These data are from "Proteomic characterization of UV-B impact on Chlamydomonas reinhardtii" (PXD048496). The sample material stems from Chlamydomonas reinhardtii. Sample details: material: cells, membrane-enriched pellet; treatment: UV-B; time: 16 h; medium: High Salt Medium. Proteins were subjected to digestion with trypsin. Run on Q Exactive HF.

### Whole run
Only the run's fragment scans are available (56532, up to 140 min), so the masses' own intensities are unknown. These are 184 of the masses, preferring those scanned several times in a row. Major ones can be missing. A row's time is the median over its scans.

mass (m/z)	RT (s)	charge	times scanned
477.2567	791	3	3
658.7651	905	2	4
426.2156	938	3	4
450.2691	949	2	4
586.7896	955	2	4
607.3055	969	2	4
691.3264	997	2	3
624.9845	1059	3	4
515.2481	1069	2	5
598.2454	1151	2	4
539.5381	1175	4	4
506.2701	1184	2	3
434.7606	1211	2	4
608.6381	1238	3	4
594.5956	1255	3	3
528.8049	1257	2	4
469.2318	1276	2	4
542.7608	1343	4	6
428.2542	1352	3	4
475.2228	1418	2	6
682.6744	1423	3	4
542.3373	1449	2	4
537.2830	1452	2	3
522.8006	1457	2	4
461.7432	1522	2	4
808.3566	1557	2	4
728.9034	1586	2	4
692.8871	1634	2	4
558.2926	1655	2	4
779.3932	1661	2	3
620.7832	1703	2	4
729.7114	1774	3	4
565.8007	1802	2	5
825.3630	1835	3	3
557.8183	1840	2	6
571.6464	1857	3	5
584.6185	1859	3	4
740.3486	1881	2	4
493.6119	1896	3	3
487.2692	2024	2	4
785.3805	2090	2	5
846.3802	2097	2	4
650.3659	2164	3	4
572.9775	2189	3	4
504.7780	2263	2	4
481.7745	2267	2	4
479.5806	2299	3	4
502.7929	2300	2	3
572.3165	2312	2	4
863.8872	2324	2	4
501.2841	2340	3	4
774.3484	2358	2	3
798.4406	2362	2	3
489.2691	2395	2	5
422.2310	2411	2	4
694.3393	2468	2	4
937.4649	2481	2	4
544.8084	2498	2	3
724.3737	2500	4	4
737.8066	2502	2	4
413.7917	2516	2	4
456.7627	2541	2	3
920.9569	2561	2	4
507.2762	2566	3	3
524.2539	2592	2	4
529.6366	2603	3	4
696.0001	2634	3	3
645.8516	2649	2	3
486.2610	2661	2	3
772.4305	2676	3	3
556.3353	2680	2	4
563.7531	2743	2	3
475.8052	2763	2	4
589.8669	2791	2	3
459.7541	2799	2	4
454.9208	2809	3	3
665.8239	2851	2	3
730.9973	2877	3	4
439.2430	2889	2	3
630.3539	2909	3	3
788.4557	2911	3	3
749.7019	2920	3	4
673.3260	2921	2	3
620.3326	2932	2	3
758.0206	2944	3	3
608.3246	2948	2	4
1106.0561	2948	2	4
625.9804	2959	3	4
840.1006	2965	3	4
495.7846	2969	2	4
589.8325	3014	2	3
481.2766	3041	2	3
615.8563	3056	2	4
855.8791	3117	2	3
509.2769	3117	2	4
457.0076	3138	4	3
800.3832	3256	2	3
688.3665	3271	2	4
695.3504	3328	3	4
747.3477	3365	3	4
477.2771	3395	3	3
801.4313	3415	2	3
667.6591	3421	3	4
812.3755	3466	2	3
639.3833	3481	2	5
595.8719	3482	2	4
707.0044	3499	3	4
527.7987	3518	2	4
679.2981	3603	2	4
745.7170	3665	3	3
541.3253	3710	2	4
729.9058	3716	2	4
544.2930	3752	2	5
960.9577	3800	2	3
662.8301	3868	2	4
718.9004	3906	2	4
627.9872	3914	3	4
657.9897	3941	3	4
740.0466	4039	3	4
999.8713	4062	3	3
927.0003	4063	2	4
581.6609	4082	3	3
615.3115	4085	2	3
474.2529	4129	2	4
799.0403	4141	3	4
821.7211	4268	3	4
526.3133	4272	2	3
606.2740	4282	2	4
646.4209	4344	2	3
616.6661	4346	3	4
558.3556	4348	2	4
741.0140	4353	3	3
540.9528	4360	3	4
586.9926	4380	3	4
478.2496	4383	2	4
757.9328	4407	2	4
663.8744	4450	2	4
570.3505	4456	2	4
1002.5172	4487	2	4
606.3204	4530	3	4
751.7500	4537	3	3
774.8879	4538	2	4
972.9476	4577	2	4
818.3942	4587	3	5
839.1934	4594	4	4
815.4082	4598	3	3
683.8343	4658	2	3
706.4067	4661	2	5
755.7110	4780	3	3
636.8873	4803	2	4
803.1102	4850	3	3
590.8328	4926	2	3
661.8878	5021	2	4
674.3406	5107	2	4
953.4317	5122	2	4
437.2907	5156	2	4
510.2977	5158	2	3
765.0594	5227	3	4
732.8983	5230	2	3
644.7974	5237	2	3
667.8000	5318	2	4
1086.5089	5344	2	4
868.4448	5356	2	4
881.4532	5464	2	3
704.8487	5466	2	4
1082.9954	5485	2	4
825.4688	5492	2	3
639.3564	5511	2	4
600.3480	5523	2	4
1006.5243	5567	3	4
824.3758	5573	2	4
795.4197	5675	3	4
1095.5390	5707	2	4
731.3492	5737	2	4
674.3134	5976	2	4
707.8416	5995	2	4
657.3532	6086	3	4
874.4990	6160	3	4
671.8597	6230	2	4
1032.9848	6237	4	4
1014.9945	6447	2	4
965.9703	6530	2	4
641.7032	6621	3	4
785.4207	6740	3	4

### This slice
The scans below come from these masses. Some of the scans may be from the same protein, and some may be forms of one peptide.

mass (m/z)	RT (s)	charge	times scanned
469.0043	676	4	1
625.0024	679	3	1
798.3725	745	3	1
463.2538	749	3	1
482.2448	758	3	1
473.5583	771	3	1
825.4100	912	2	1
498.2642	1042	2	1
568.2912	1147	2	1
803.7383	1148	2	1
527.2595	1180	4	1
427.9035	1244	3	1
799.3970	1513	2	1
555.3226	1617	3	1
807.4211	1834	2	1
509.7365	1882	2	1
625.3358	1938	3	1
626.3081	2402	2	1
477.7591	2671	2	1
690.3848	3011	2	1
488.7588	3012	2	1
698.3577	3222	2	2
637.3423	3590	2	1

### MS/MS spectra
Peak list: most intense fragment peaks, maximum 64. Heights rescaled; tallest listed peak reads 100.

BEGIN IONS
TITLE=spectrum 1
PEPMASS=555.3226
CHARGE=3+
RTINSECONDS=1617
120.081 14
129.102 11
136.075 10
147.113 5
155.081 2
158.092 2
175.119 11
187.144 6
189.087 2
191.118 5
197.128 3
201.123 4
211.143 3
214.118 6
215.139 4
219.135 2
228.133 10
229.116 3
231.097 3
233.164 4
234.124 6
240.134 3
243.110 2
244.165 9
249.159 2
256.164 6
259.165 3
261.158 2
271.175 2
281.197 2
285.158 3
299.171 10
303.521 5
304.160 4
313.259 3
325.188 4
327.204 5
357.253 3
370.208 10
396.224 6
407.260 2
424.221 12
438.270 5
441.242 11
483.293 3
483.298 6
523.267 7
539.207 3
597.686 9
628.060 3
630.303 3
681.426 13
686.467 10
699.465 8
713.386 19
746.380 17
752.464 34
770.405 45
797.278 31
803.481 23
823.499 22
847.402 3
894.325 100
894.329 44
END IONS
Proposed peptide: KPSLLAAAAAGGGGGGALPK
Estimated confidence: 0.90
Labelled peaks:
129.102	y1-H2O
147.113	y1
214.118	internal AAA
243.110	internal AGGG
244.165	y2
256.164	internal LAA
299.171	internal GGAL
327.204	internal LAAA
357.253	y3
681.426	b7
713.386	y9
752.464	b8
770.405	y10
823.499	b9

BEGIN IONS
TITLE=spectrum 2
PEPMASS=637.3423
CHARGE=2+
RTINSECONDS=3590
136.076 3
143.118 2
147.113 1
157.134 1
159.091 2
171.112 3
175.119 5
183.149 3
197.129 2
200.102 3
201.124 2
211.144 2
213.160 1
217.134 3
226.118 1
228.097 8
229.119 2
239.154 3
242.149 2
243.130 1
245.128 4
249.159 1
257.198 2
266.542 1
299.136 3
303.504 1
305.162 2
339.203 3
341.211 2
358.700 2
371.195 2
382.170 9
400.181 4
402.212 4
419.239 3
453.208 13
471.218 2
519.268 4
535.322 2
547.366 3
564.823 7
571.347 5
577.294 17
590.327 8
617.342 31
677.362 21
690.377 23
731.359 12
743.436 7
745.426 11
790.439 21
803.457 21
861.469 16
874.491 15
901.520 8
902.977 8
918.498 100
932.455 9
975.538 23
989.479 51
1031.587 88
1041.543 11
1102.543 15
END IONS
Proposed peptide: (+27.99)-GAAATALLSSEVR
Estimated confidence: 0.65
Labelled peaks:
175.119	y1
200.102	a3
228.097	b3
299.136	b4
382.170	b5-H2O
400.181	b5
453.208	b6-H2O
471.218	b6
577.294	y5
690.377	y6
803.457	y7
874.491	y8
975.538	y9

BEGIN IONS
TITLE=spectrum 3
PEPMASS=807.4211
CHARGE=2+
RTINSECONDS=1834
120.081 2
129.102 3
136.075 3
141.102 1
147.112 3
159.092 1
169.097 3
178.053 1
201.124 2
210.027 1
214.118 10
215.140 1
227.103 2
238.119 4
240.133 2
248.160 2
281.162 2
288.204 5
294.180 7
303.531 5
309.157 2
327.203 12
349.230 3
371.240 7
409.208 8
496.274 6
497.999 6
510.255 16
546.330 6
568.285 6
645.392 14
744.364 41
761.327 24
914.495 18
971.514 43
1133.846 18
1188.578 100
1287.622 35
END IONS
Proposed peptide: NVLVGC(+57.02)GPGDVAGAVTK
Estimated confidence: 0.99
Labelled peaks:
129.102	y1-H2O
147.112	y1
201.124	internal VT
214.118	b2
248.160	y2
327.203	b3
546.330	y6
645.392	y7
914.495	y10
971.514	y11
1188.578	y13
1287.622	y14

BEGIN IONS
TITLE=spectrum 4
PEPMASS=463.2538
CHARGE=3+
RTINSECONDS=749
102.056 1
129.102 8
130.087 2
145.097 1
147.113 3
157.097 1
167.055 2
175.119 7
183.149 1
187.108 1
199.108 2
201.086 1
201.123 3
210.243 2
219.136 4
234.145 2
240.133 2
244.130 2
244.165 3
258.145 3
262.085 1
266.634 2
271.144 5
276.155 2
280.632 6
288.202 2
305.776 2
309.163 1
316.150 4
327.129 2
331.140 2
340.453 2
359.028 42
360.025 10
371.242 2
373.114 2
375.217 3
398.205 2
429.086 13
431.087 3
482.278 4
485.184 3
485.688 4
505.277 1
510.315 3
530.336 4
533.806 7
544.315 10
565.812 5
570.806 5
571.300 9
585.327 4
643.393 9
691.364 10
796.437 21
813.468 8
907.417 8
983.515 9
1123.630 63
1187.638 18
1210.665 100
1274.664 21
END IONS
Proposed peptide: LSGGM(+15.99)LGGATRPVR
Estimated confidence: 0.90
Labelled peaks:
175.119	y1
201.123	b2
240.133	b3-H2O
258.145	b3
371.242	y3
398.205	b5-CH4SO
510.315	y4-NH3
565.812	y11++
796.437	y8-NH3
813.468	y8
1123.630	y12-CH4SO
1187.638	y12
1210.665	y13-CH4SO
1274.664	y13

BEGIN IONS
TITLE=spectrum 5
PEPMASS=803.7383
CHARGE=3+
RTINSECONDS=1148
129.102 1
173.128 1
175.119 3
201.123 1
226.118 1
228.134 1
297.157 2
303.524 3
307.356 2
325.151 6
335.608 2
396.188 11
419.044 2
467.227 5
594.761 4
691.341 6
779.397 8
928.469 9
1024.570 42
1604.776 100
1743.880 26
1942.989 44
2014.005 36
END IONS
Proposed peptide: (-17.03)-QAAAAAAQGEGSSSSKPKPADILDR
Estimated confidence: 0.90
Labelled peaks:
175.119	y1
226.118	a3
297.157	a4
325.151	b4
396.188	b5
467.227	b6
1024.570	y9
1743.880	y17
1942.989	y19
2014.005	y20

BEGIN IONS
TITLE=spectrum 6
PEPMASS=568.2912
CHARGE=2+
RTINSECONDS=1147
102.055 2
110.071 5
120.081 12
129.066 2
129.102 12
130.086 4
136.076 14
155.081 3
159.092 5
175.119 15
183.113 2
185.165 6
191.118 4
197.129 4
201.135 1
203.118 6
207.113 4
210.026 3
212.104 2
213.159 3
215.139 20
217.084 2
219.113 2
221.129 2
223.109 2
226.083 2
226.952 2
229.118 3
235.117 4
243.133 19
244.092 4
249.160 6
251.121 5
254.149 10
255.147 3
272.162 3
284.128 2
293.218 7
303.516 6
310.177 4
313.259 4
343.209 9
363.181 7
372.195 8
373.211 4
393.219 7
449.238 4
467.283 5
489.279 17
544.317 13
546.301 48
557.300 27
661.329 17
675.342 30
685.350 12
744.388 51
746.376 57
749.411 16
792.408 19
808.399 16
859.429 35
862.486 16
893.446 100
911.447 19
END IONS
Proposed peptide: ELFAEGQSVR
Estimated confidence: 0.99
Labelled peaks:
102.055	a1
120.081	Imm-F
175.119	y1
191.118	internal FA-CO
215.139	a2
219.113	internal FA
243.133	b2
343.209	y3-H2O
372.195	b3-H2O
489.279	y4
546.301	y5
675.342	y6
746.376	y7
893.446	y8

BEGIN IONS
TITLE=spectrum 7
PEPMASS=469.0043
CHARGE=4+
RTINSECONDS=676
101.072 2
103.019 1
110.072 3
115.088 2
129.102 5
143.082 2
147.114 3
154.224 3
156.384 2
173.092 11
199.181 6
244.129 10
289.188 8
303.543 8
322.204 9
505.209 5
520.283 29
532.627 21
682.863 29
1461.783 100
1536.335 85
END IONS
Proposed peptide: TAAAPPSTSAPRPIHAAEK
Estimated confidence: 0.90
Labelled peaks:
110.072	Imm-H
115.088	internal AA-CO
129.102	y1-H2O
143.082	internal AA
147.114	y1
173.092	b2
244.129	b3
520.283	y15+++
682.863	y13++
1461.783	y14

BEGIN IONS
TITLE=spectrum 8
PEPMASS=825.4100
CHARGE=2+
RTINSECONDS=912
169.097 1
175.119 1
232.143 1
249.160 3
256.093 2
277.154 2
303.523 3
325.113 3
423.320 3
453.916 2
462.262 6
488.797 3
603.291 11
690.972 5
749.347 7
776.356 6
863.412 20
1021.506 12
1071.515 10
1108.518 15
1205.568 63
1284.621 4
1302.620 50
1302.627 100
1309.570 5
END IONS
Proposed peptide: LYAPPSSAGTAGDTSVR
Estimated confidence: 0.99
Labelled peaks:
169.097	internal AP
175.119	y1
249.160	a2
277.154	b2
462.262	y4
603.291	y13++
863.412	y9
1108.518	y12
1205.568	y13
1284.621	y14-H2O
1302.627	y14

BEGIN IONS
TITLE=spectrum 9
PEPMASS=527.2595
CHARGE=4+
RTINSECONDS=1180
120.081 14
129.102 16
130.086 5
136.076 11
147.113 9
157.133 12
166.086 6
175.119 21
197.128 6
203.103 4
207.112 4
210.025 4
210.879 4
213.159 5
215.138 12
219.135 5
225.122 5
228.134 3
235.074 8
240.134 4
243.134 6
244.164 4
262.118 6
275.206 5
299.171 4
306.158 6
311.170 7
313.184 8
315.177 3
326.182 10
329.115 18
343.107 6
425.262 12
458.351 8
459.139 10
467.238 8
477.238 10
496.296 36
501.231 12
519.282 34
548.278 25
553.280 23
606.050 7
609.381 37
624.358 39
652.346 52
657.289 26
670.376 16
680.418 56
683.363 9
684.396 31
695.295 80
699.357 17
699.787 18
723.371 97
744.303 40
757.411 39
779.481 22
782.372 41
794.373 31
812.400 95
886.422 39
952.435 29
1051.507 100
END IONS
Proposed peptide: ASGSAHDDKEAEEVALALHR
Estimated confidence: 0.90
Labelled peaks:
175.119	y1
425.262	y3
496.296	y4
519.282	y9++
609.381	y5
680.418	y6
779.481	y7

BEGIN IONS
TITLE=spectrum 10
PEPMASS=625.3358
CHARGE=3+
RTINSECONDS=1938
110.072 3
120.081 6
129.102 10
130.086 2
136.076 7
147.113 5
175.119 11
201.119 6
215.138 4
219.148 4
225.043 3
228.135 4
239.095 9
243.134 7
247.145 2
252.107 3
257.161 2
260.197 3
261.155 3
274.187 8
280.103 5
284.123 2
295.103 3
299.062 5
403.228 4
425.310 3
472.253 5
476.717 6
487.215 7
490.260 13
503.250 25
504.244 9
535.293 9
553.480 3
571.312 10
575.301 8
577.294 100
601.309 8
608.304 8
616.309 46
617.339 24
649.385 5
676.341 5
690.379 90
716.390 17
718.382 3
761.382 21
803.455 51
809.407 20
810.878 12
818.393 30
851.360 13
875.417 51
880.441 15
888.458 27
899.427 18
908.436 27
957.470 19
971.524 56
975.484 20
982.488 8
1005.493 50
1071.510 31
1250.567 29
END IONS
Proposed peptide: LEEEKGAAATALLSSEVR
Estimated confidence: 0.90
Labelled peaks:
175.119	y1
215.138	a2
243.134	b2
257.161	y2-NH3
274.187	y2
403.228	y3
472.253	y4-H2O
490.260	y4
577.294	y5
690.379	y6
803.455	y7
982.488	b10-H2O

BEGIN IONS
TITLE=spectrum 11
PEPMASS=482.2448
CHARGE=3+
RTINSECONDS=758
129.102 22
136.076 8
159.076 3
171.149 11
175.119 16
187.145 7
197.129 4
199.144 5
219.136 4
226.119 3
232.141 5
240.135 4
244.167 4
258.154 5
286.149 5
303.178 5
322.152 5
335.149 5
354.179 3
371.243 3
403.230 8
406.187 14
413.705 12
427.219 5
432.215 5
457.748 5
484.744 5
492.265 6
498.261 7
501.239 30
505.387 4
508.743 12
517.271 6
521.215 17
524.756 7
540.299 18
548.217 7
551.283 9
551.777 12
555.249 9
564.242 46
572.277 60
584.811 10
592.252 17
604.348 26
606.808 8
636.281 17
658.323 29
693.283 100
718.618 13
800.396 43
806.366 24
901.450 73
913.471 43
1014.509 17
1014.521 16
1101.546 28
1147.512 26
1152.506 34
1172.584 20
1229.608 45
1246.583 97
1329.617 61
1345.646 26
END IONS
Proposed peptide: VVVMDSRPEAEGR
Estimated confidence: 0.95
Labelled peaks:
171.149	a2
175.119	y1
199.144	b2
232.141	y2
432.215	y4
498.261	b9-H2O++
508.743	y9++
658.323	y6
901.450	y8
1147.512	y10
1246.583	y11
1345.646	y12

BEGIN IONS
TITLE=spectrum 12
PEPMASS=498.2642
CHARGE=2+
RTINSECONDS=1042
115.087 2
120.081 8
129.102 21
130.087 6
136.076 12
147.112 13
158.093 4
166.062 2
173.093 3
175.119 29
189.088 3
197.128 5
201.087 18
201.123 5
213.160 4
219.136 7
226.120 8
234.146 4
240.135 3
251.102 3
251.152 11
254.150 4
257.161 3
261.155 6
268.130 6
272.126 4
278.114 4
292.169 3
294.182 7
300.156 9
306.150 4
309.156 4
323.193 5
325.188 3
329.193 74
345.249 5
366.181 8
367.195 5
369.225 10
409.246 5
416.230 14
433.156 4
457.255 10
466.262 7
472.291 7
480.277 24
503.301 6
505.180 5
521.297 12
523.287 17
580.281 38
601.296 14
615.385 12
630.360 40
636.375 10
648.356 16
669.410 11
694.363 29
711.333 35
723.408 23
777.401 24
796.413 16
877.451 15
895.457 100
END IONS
Proposed peptide: VGDSLGGYVK via the M+1 peak
Estimated confidence: 0.99
Labelled peaks:
129.102	a2
130.087	y1-NH3
136.076	Imm-Y
147.112	y1
272.126	b3
278.114	internal GGY
409.246	y3
466.262	y4
523.287	y5
636.375	y6
723.408	y7
877.451	y9-H2O
895.457	y9

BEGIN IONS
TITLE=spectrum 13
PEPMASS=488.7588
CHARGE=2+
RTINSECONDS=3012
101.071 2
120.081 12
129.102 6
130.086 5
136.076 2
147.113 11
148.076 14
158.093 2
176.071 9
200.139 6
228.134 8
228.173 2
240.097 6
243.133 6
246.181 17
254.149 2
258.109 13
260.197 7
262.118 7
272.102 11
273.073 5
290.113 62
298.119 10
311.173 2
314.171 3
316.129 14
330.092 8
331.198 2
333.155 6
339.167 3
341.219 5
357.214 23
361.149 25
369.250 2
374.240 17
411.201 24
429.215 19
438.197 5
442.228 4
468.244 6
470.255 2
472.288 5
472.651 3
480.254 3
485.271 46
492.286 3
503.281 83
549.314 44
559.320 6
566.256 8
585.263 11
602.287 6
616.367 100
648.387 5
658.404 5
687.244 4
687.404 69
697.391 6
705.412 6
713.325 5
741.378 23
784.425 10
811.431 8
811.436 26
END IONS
Proposed peptide: (+27.99)-FNALEQVK
Estimated confidence: 0.85
Labelled peaks:
101.071	Imm-Q
120.081	Imm-F
129.102	y1-H2O
130.086	y1-NH3
147.113	y1
148.076	a1
176.071	b1
200.139	internal QV-CO
228.134	internal QV
228.173	y2-H2O
240.097	internal EQ-H2O
243.133	internal LE
246.181	y2
258.109	internal EQ
262.118	a2
272.102	b2-H2O
290.113	b2
314.171	internal ALE
333.155	a3
357.214	y3-NH3
361.149	b3
374.240	y3
442.228	internal ALEQ
485.271	y4-H2O
503.281	y4
585.263	b5-H2O
616.367	y5
687.404	y6
713.325	b6-H2O
784.425	y7-NH3

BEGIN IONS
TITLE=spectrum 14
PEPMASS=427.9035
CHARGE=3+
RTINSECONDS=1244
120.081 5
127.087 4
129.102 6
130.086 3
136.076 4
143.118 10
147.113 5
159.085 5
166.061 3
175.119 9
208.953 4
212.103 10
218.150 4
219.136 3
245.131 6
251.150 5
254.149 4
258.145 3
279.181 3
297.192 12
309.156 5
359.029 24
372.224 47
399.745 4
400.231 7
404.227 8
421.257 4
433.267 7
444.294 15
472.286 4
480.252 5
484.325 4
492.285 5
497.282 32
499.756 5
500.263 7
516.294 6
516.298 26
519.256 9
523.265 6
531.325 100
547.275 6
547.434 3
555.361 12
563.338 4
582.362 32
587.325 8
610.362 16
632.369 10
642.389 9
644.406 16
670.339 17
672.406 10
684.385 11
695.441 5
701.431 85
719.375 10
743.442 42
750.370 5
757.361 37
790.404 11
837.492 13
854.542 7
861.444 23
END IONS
Proposed peptide: AVIHAATVDWAK
Estimated confidence: 0.90
Labelled peaks:
129.102	y1-H2O
130.086	y1-NH3
143.118	a2
147.113	y1
218.150	y2
404.227	y3
421.257	b4
492.285	b5
499.756	y9++
519.256	y4
563.338	b6
719.375	y6
790.404	y7
861.444	y8

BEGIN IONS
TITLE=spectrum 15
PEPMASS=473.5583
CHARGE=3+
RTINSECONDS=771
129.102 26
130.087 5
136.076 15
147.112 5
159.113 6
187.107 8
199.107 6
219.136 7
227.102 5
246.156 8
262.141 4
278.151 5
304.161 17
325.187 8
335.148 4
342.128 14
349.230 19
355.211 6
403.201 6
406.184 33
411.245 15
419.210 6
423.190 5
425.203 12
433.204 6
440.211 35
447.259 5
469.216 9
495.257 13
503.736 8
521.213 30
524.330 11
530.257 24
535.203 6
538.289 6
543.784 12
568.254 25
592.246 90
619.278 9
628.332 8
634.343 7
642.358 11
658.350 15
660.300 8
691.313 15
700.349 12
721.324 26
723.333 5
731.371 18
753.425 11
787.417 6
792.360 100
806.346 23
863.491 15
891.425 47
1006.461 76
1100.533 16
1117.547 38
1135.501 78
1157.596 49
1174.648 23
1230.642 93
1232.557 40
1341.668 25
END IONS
Proposed peptide: VSPEDVAKC(+57.02)EER
Estimated confidence: 0.99
Labelled peaks:
159.113	a2
187.107	b2
304.161	y2
342.128	internal PED
433.204	y3
503.736	y8++
568.254	y9++
660.300	y11++
721.324	y5
792.360	y6
891.425	y7
1006.461	y8
1135.501	y9
1232.557	y10

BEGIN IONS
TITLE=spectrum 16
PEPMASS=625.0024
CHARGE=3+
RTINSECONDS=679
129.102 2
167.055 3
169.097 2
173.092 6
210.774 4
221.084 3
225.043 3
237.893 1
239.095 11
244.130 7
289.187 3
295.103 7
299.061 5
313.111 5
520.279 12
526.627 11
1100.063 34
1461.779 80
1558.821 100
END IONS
The same neutral mass as scan 7, in a different charge state and at about the same time. Recurring here: scan 7's b2, b3 and y14.
Proposed peptide: TAAAPPSTSAPRPIHAAEK
Estimated confidence: 0.60
Labelled peaks:
129.102	y1-H2O
169.097	internal AP
173.092	b2
244.130	b3
1461.779	y14
1558.821	y15

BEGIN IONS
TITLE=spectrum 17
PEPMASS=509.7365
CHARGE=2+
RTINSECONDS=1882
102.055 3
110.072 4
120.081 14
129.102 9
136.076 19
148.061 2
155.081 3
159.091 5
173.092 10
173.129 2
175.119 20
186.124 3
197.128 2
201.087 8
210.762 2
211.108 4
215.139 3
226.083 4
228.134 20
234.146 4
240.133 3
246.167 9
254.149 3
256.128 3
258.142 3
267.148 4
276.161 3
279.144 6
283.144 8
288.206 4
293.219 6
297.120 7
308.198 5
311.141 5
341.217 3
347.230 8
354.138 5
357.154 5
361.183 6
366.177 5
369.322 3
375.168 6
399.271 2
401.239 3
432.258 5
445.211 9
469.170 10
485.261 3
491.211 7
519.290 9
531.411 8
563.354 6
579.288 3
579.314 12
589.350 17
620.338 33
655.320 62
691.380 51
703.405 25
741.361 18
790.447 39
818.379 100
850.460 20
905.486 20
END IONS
Proposed peptide: AEYFFADR
Estimated confidence: 0.85
Labelled peaks:
102.055	Imm-E
120.081	Imm-F
136.076	Imm-Y
173.092	a2
175.119	y1
201.087	b2
361.183	y3
655.320	y5
818.379	y6

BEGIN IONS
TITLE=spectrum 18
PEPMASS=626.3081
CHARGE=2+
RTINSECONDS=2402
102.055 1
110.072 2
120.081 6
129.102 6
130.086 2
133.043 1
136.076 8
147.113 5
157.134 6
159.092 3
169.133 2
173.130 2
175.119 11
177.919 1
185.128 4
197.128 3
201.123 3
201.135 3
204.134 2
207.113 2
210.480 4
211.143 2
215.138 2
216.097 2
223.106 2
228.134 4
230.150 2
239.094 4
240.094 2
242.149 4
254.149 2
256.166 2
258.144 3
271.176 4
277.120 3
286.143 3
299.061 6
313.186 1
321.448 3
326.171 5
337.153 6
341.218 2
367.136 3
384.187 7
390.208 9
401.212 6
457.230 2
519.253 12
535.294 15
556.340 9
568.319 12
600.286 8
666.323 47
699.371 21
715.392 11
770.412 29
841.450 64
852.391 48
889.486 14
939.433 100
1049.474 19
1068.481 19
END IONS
Proposed peptide: ALQSWFESQR
Estimated confidence: 0.99
Labelled peaks:
102.055	Imm-E
120.081	Imm-F
157.134	a2
159.092	Imm-W
175.119	y1
185.128	b2
216.097	internal QS
242.149	internal LQ
277.120	internal FE
313.186	b3
390.208	y3
519.253	y4
666.323	y5
852.391	y6
939.433	y7
1049.474	y8-H2O

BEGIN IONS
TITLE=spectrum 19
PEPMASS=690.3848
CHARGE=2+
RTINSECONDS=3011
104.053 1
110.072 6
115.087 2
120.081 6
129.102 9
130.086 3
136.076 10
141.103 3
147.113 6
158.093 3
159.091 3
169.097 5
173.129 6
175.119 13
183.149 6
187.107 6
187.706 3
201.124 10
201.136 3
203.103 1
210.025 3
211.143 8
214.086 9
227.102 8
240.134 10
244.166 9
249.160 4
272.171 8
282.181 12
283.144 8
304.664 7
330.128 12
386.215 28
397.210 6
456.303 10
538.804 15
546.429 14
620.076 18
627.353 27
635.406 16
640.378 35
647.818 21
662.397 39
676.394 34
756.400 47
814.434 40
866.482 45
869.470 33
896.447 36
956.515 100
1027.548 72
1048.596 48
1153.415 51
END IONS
Proposed peptide: AAPLASLEAAVPGGR
Estimated confidence: 0.99
Labelled peaks:
115.087	a2
158.093	y1-NH3
175.119	y1
240.134	b3
282.181	internal APL
386.215	y4
627.353	y7
756.400	y8
956.515	y10
1027.548	y11

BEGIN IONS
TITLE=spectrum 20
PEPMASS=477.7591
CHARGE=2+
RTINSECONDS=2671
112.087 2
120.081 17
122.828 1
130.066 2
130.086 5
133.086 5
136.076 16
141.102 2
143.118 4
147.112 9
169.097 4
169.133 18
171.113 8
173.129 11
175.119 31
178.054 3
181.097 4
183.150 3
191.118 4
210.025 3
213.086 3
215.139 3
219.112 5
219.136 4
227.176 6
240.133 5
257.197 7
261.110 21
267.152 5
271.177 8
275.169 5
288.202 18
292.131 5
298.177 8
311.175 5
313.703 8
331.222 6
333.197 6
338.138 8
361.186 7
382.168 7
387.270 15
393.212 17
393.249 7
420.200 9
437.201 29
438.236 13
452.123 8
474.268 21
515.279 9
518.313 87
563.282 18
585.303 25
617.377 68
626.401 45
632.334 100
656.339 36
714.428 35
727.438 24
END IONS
Proposed peptide: (-17.03)-QEPVMVLR
Estimated confidence: 0.99
Labelled peaks:
112.087	Imm-R-NH3
175.119	y1
213.086	a2
271.177	y2-NH3
288.202	y2
338.138	b3
387.270	y3
437.201	b4
518.313	y4
617.377	y5
714.428	y6

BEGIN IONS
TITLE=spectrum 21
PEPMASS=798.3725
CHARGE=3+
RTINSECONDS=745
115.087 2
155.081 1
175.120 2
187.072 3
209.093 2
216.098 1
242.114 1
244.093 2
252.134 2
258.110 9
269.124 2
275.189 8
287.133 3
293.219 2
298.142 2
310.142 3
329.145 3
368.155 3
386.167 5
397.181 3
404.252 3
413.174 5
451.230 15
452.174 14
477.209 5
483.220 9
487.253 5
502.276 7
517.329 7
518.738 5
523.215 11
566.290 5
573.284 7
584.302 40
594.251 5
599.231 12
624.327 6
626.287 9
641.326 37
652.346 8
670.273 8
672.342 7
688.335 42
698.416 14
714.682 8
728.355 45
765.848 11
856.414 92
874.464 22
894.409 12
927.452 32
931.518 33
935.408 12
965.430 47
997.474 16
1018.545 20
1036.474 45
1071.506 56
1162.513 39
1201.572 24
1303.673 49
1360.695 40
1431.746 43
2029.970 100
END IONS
Proposed peptide: (-17.03)-QPADGAADKGAASGAAGSAGASGPPDGAK
Estimated confidence: 0.99
Labelled peaks:
155.081	internal GP
187.072	internal AD
209.093	b2
216.098	internal ASG
242.114	internal SGP
244.093	internal ADG
252.134	a3
258.110	internal AAD
287.133	internal GAAS
310.142	internal PPD
452.174	b5
483.220	b11++
487.253	y5
518.738	b12++
523.215	b6
566.290	y6-H2O
584.302	y6
594.251	b7
626.287	b15++
641.326	y7
728.355	y8
856.414	y10
927.452	y11
965.430	b11
1036.474	b12
1071.506	y13
1162.513	b14-H2O

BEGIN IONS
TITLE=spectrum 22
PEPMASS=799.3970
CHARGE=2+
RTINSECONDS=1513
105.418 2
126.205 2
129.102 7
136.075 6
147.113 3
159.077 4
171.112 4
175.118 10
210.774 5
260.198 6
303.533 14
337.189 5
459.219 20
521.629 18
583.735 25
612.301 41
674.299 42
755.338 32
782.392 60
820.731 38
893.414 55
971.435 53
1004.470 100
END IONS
Proposed peptide: no reliable match

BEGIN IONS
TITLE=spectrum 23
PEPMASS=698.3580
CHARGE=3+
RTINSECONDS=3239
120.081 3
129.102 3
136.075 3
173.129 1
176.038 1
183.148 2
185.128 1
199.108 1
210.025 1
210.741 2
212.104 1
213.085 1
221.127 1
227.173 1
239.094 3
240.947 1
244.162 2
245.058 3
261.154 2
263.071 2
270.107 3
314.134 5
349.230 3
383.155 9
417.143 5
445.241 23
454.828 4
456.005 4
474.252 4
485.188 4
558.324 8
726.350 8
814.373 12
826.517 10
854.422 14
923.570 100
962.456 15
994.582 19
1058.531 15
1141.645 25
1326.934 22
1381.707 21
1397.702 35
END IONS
Proposed peptide: LATSQPDLSMATGYVIPSNK
Estimated confidence: 0.60
Labelled peaks:
129.102	y1-H2O
136.075	Imm-Y
185.128	b2
261.154	y2
445.241	y4
558.324	y5

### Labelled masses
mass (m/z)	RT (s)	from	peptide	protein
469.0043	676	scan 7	TAAAPPSTSAPRPIHAAEK	Translation initiation factor eIF2B subunit delta (A0A2K3D5N4)
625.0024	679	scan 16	TAAAPPSTSAPRPIHAAEK (uncertain)	Translation initiation factor eIF2B subunit delta (A0A2K3D5N4), if the peptide is right
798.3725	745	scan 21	(-17.03)-QPADGAADKGAASGAAGSAGASGPPDGAK	Translation initiation factor eIF2B subunit delta (A0A2K3D5N4)
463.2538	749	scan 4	LSGGM(+15.99)LGGATRPVR	Uncharacterized protein (A8ISA5)
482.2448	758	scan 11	VVVMDSRPEAEGR	Translation initiation factor eIF2B subunit delta (A0A2K3D5N4)
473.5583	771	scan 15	VSPEDVAKC(+57.02)EER	S1 motif domain-containing protein (A0A2K3D261)
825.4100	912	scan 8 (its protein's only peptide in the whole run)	LYAPPSSAGTAGDTSVR	Pherophorin domain-containing protein (A0A2K3E425) (rests on one peptide)
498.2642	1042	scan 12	VGDSLGGYVK via the M+1 peak	S1 motif domain-containing protein (A0A2K3D9Q2)
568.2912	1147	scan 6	ELFAEGQSVR	S1 motif domain-containing protein (A0A2K3D9Q2)
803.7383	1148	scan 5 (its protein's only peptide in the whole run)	(-17.03)-QAAAAAAQGEGSSSSKPKPADILDR	Cytochrome P450 (A0A2K3DRX5) (rests on one peptide)
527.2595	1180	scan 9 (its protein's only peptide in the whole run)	ASGSAHDDKEAEEVALALHR	Calcium uniporter protein C-terminal domain-containing protein (A0A2K3CQU7) (rests on one peptide)
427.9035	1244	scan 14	AVIHAATVDWAK	Uncharacterized protein (A8ISA5)
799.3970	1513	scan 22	not assigned	-
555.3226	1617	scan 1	KPSLLAAAAAGGGGGGALPK	S1 motif domain-containing protein (A0A2K3D9Q2)
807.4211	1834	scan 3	NVLVGC(+57.02)GPGDVAGAVTK	S1 motif domain-containing protein (A0A2K3D9Q2)
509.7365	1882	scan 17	AEYFFADR	Inositol polyphosphate multikinase (A8IYR0)
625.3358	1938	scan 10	LEEEKGAAATALLSSEVR	S1 motif domain-containing protein (A0A2K3D261)
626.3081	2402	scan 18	ALQSWFESQR	Inositol polyphosphate multikinase (A8IYR0)
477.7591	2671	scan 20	(-17.03)-QEPVMVLR	S1 motif domain-containing protein (A0A2K3D261)
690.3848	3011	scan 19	AAPLASLEAAVPGGR	S1 motif domain-containing protein (A0A2K3D9Q2)
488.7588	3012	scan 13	(+27.99)-FNALEQVK	psbE
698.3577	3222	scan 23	LATSQPDLSMATGYVIPSNK (uncertain)	Hydroxyproline-rich cell wall protein (A0A2K3CSD6), if the peptide is right
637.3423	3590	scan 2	(+27.99)-GAAATALLSSEVR (uncertain)	S1 motif domain-containing protein (A0A2K3D261), if the peptide is right

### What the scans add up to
- Scans 1, 3, 6, 12 and 19: 5 peptides of S1 motif domain-containing protein (CHLRE_10g428750v5, A0A2K3D9Q2). These scans cover residues 306-322, 621-635, 834-853, 903-912 and 1539-1548 of its 2183 residues.
- Scans 4 and 14: 2 peptides of Uncharacterized protein (CHLRE_16g685400v5, A8ISA5). These scans cover residues 233-244 and 312-325 of its 355 residues.
- Scans 7, 11 and 21: 3 peptides of Translation initiation factor eIF2B subunit delta (CHLRE_12g558650v5, A0A2K3D5N4). These scans cover residues 93-111, 166-194 and 517-529 of its 691 residues. Scan 16 may belong here too.
- Scans 10, 15 and 20: 3 peptides of S1 motif domain-containing protein (CHLRE_12g490000v5, A0A2K3D261). These scans cover residues 69-76, 91-102 and 161-178 of its 333 residues. Scan 2 may belong here too.
- Scans 17 and 18: 2 peptides of Inositol polyphosphate multikinase (CHLRE_12g555450v5, A8IYR0). These scans cover residues 165-172 and 214-223 of its 289 residues.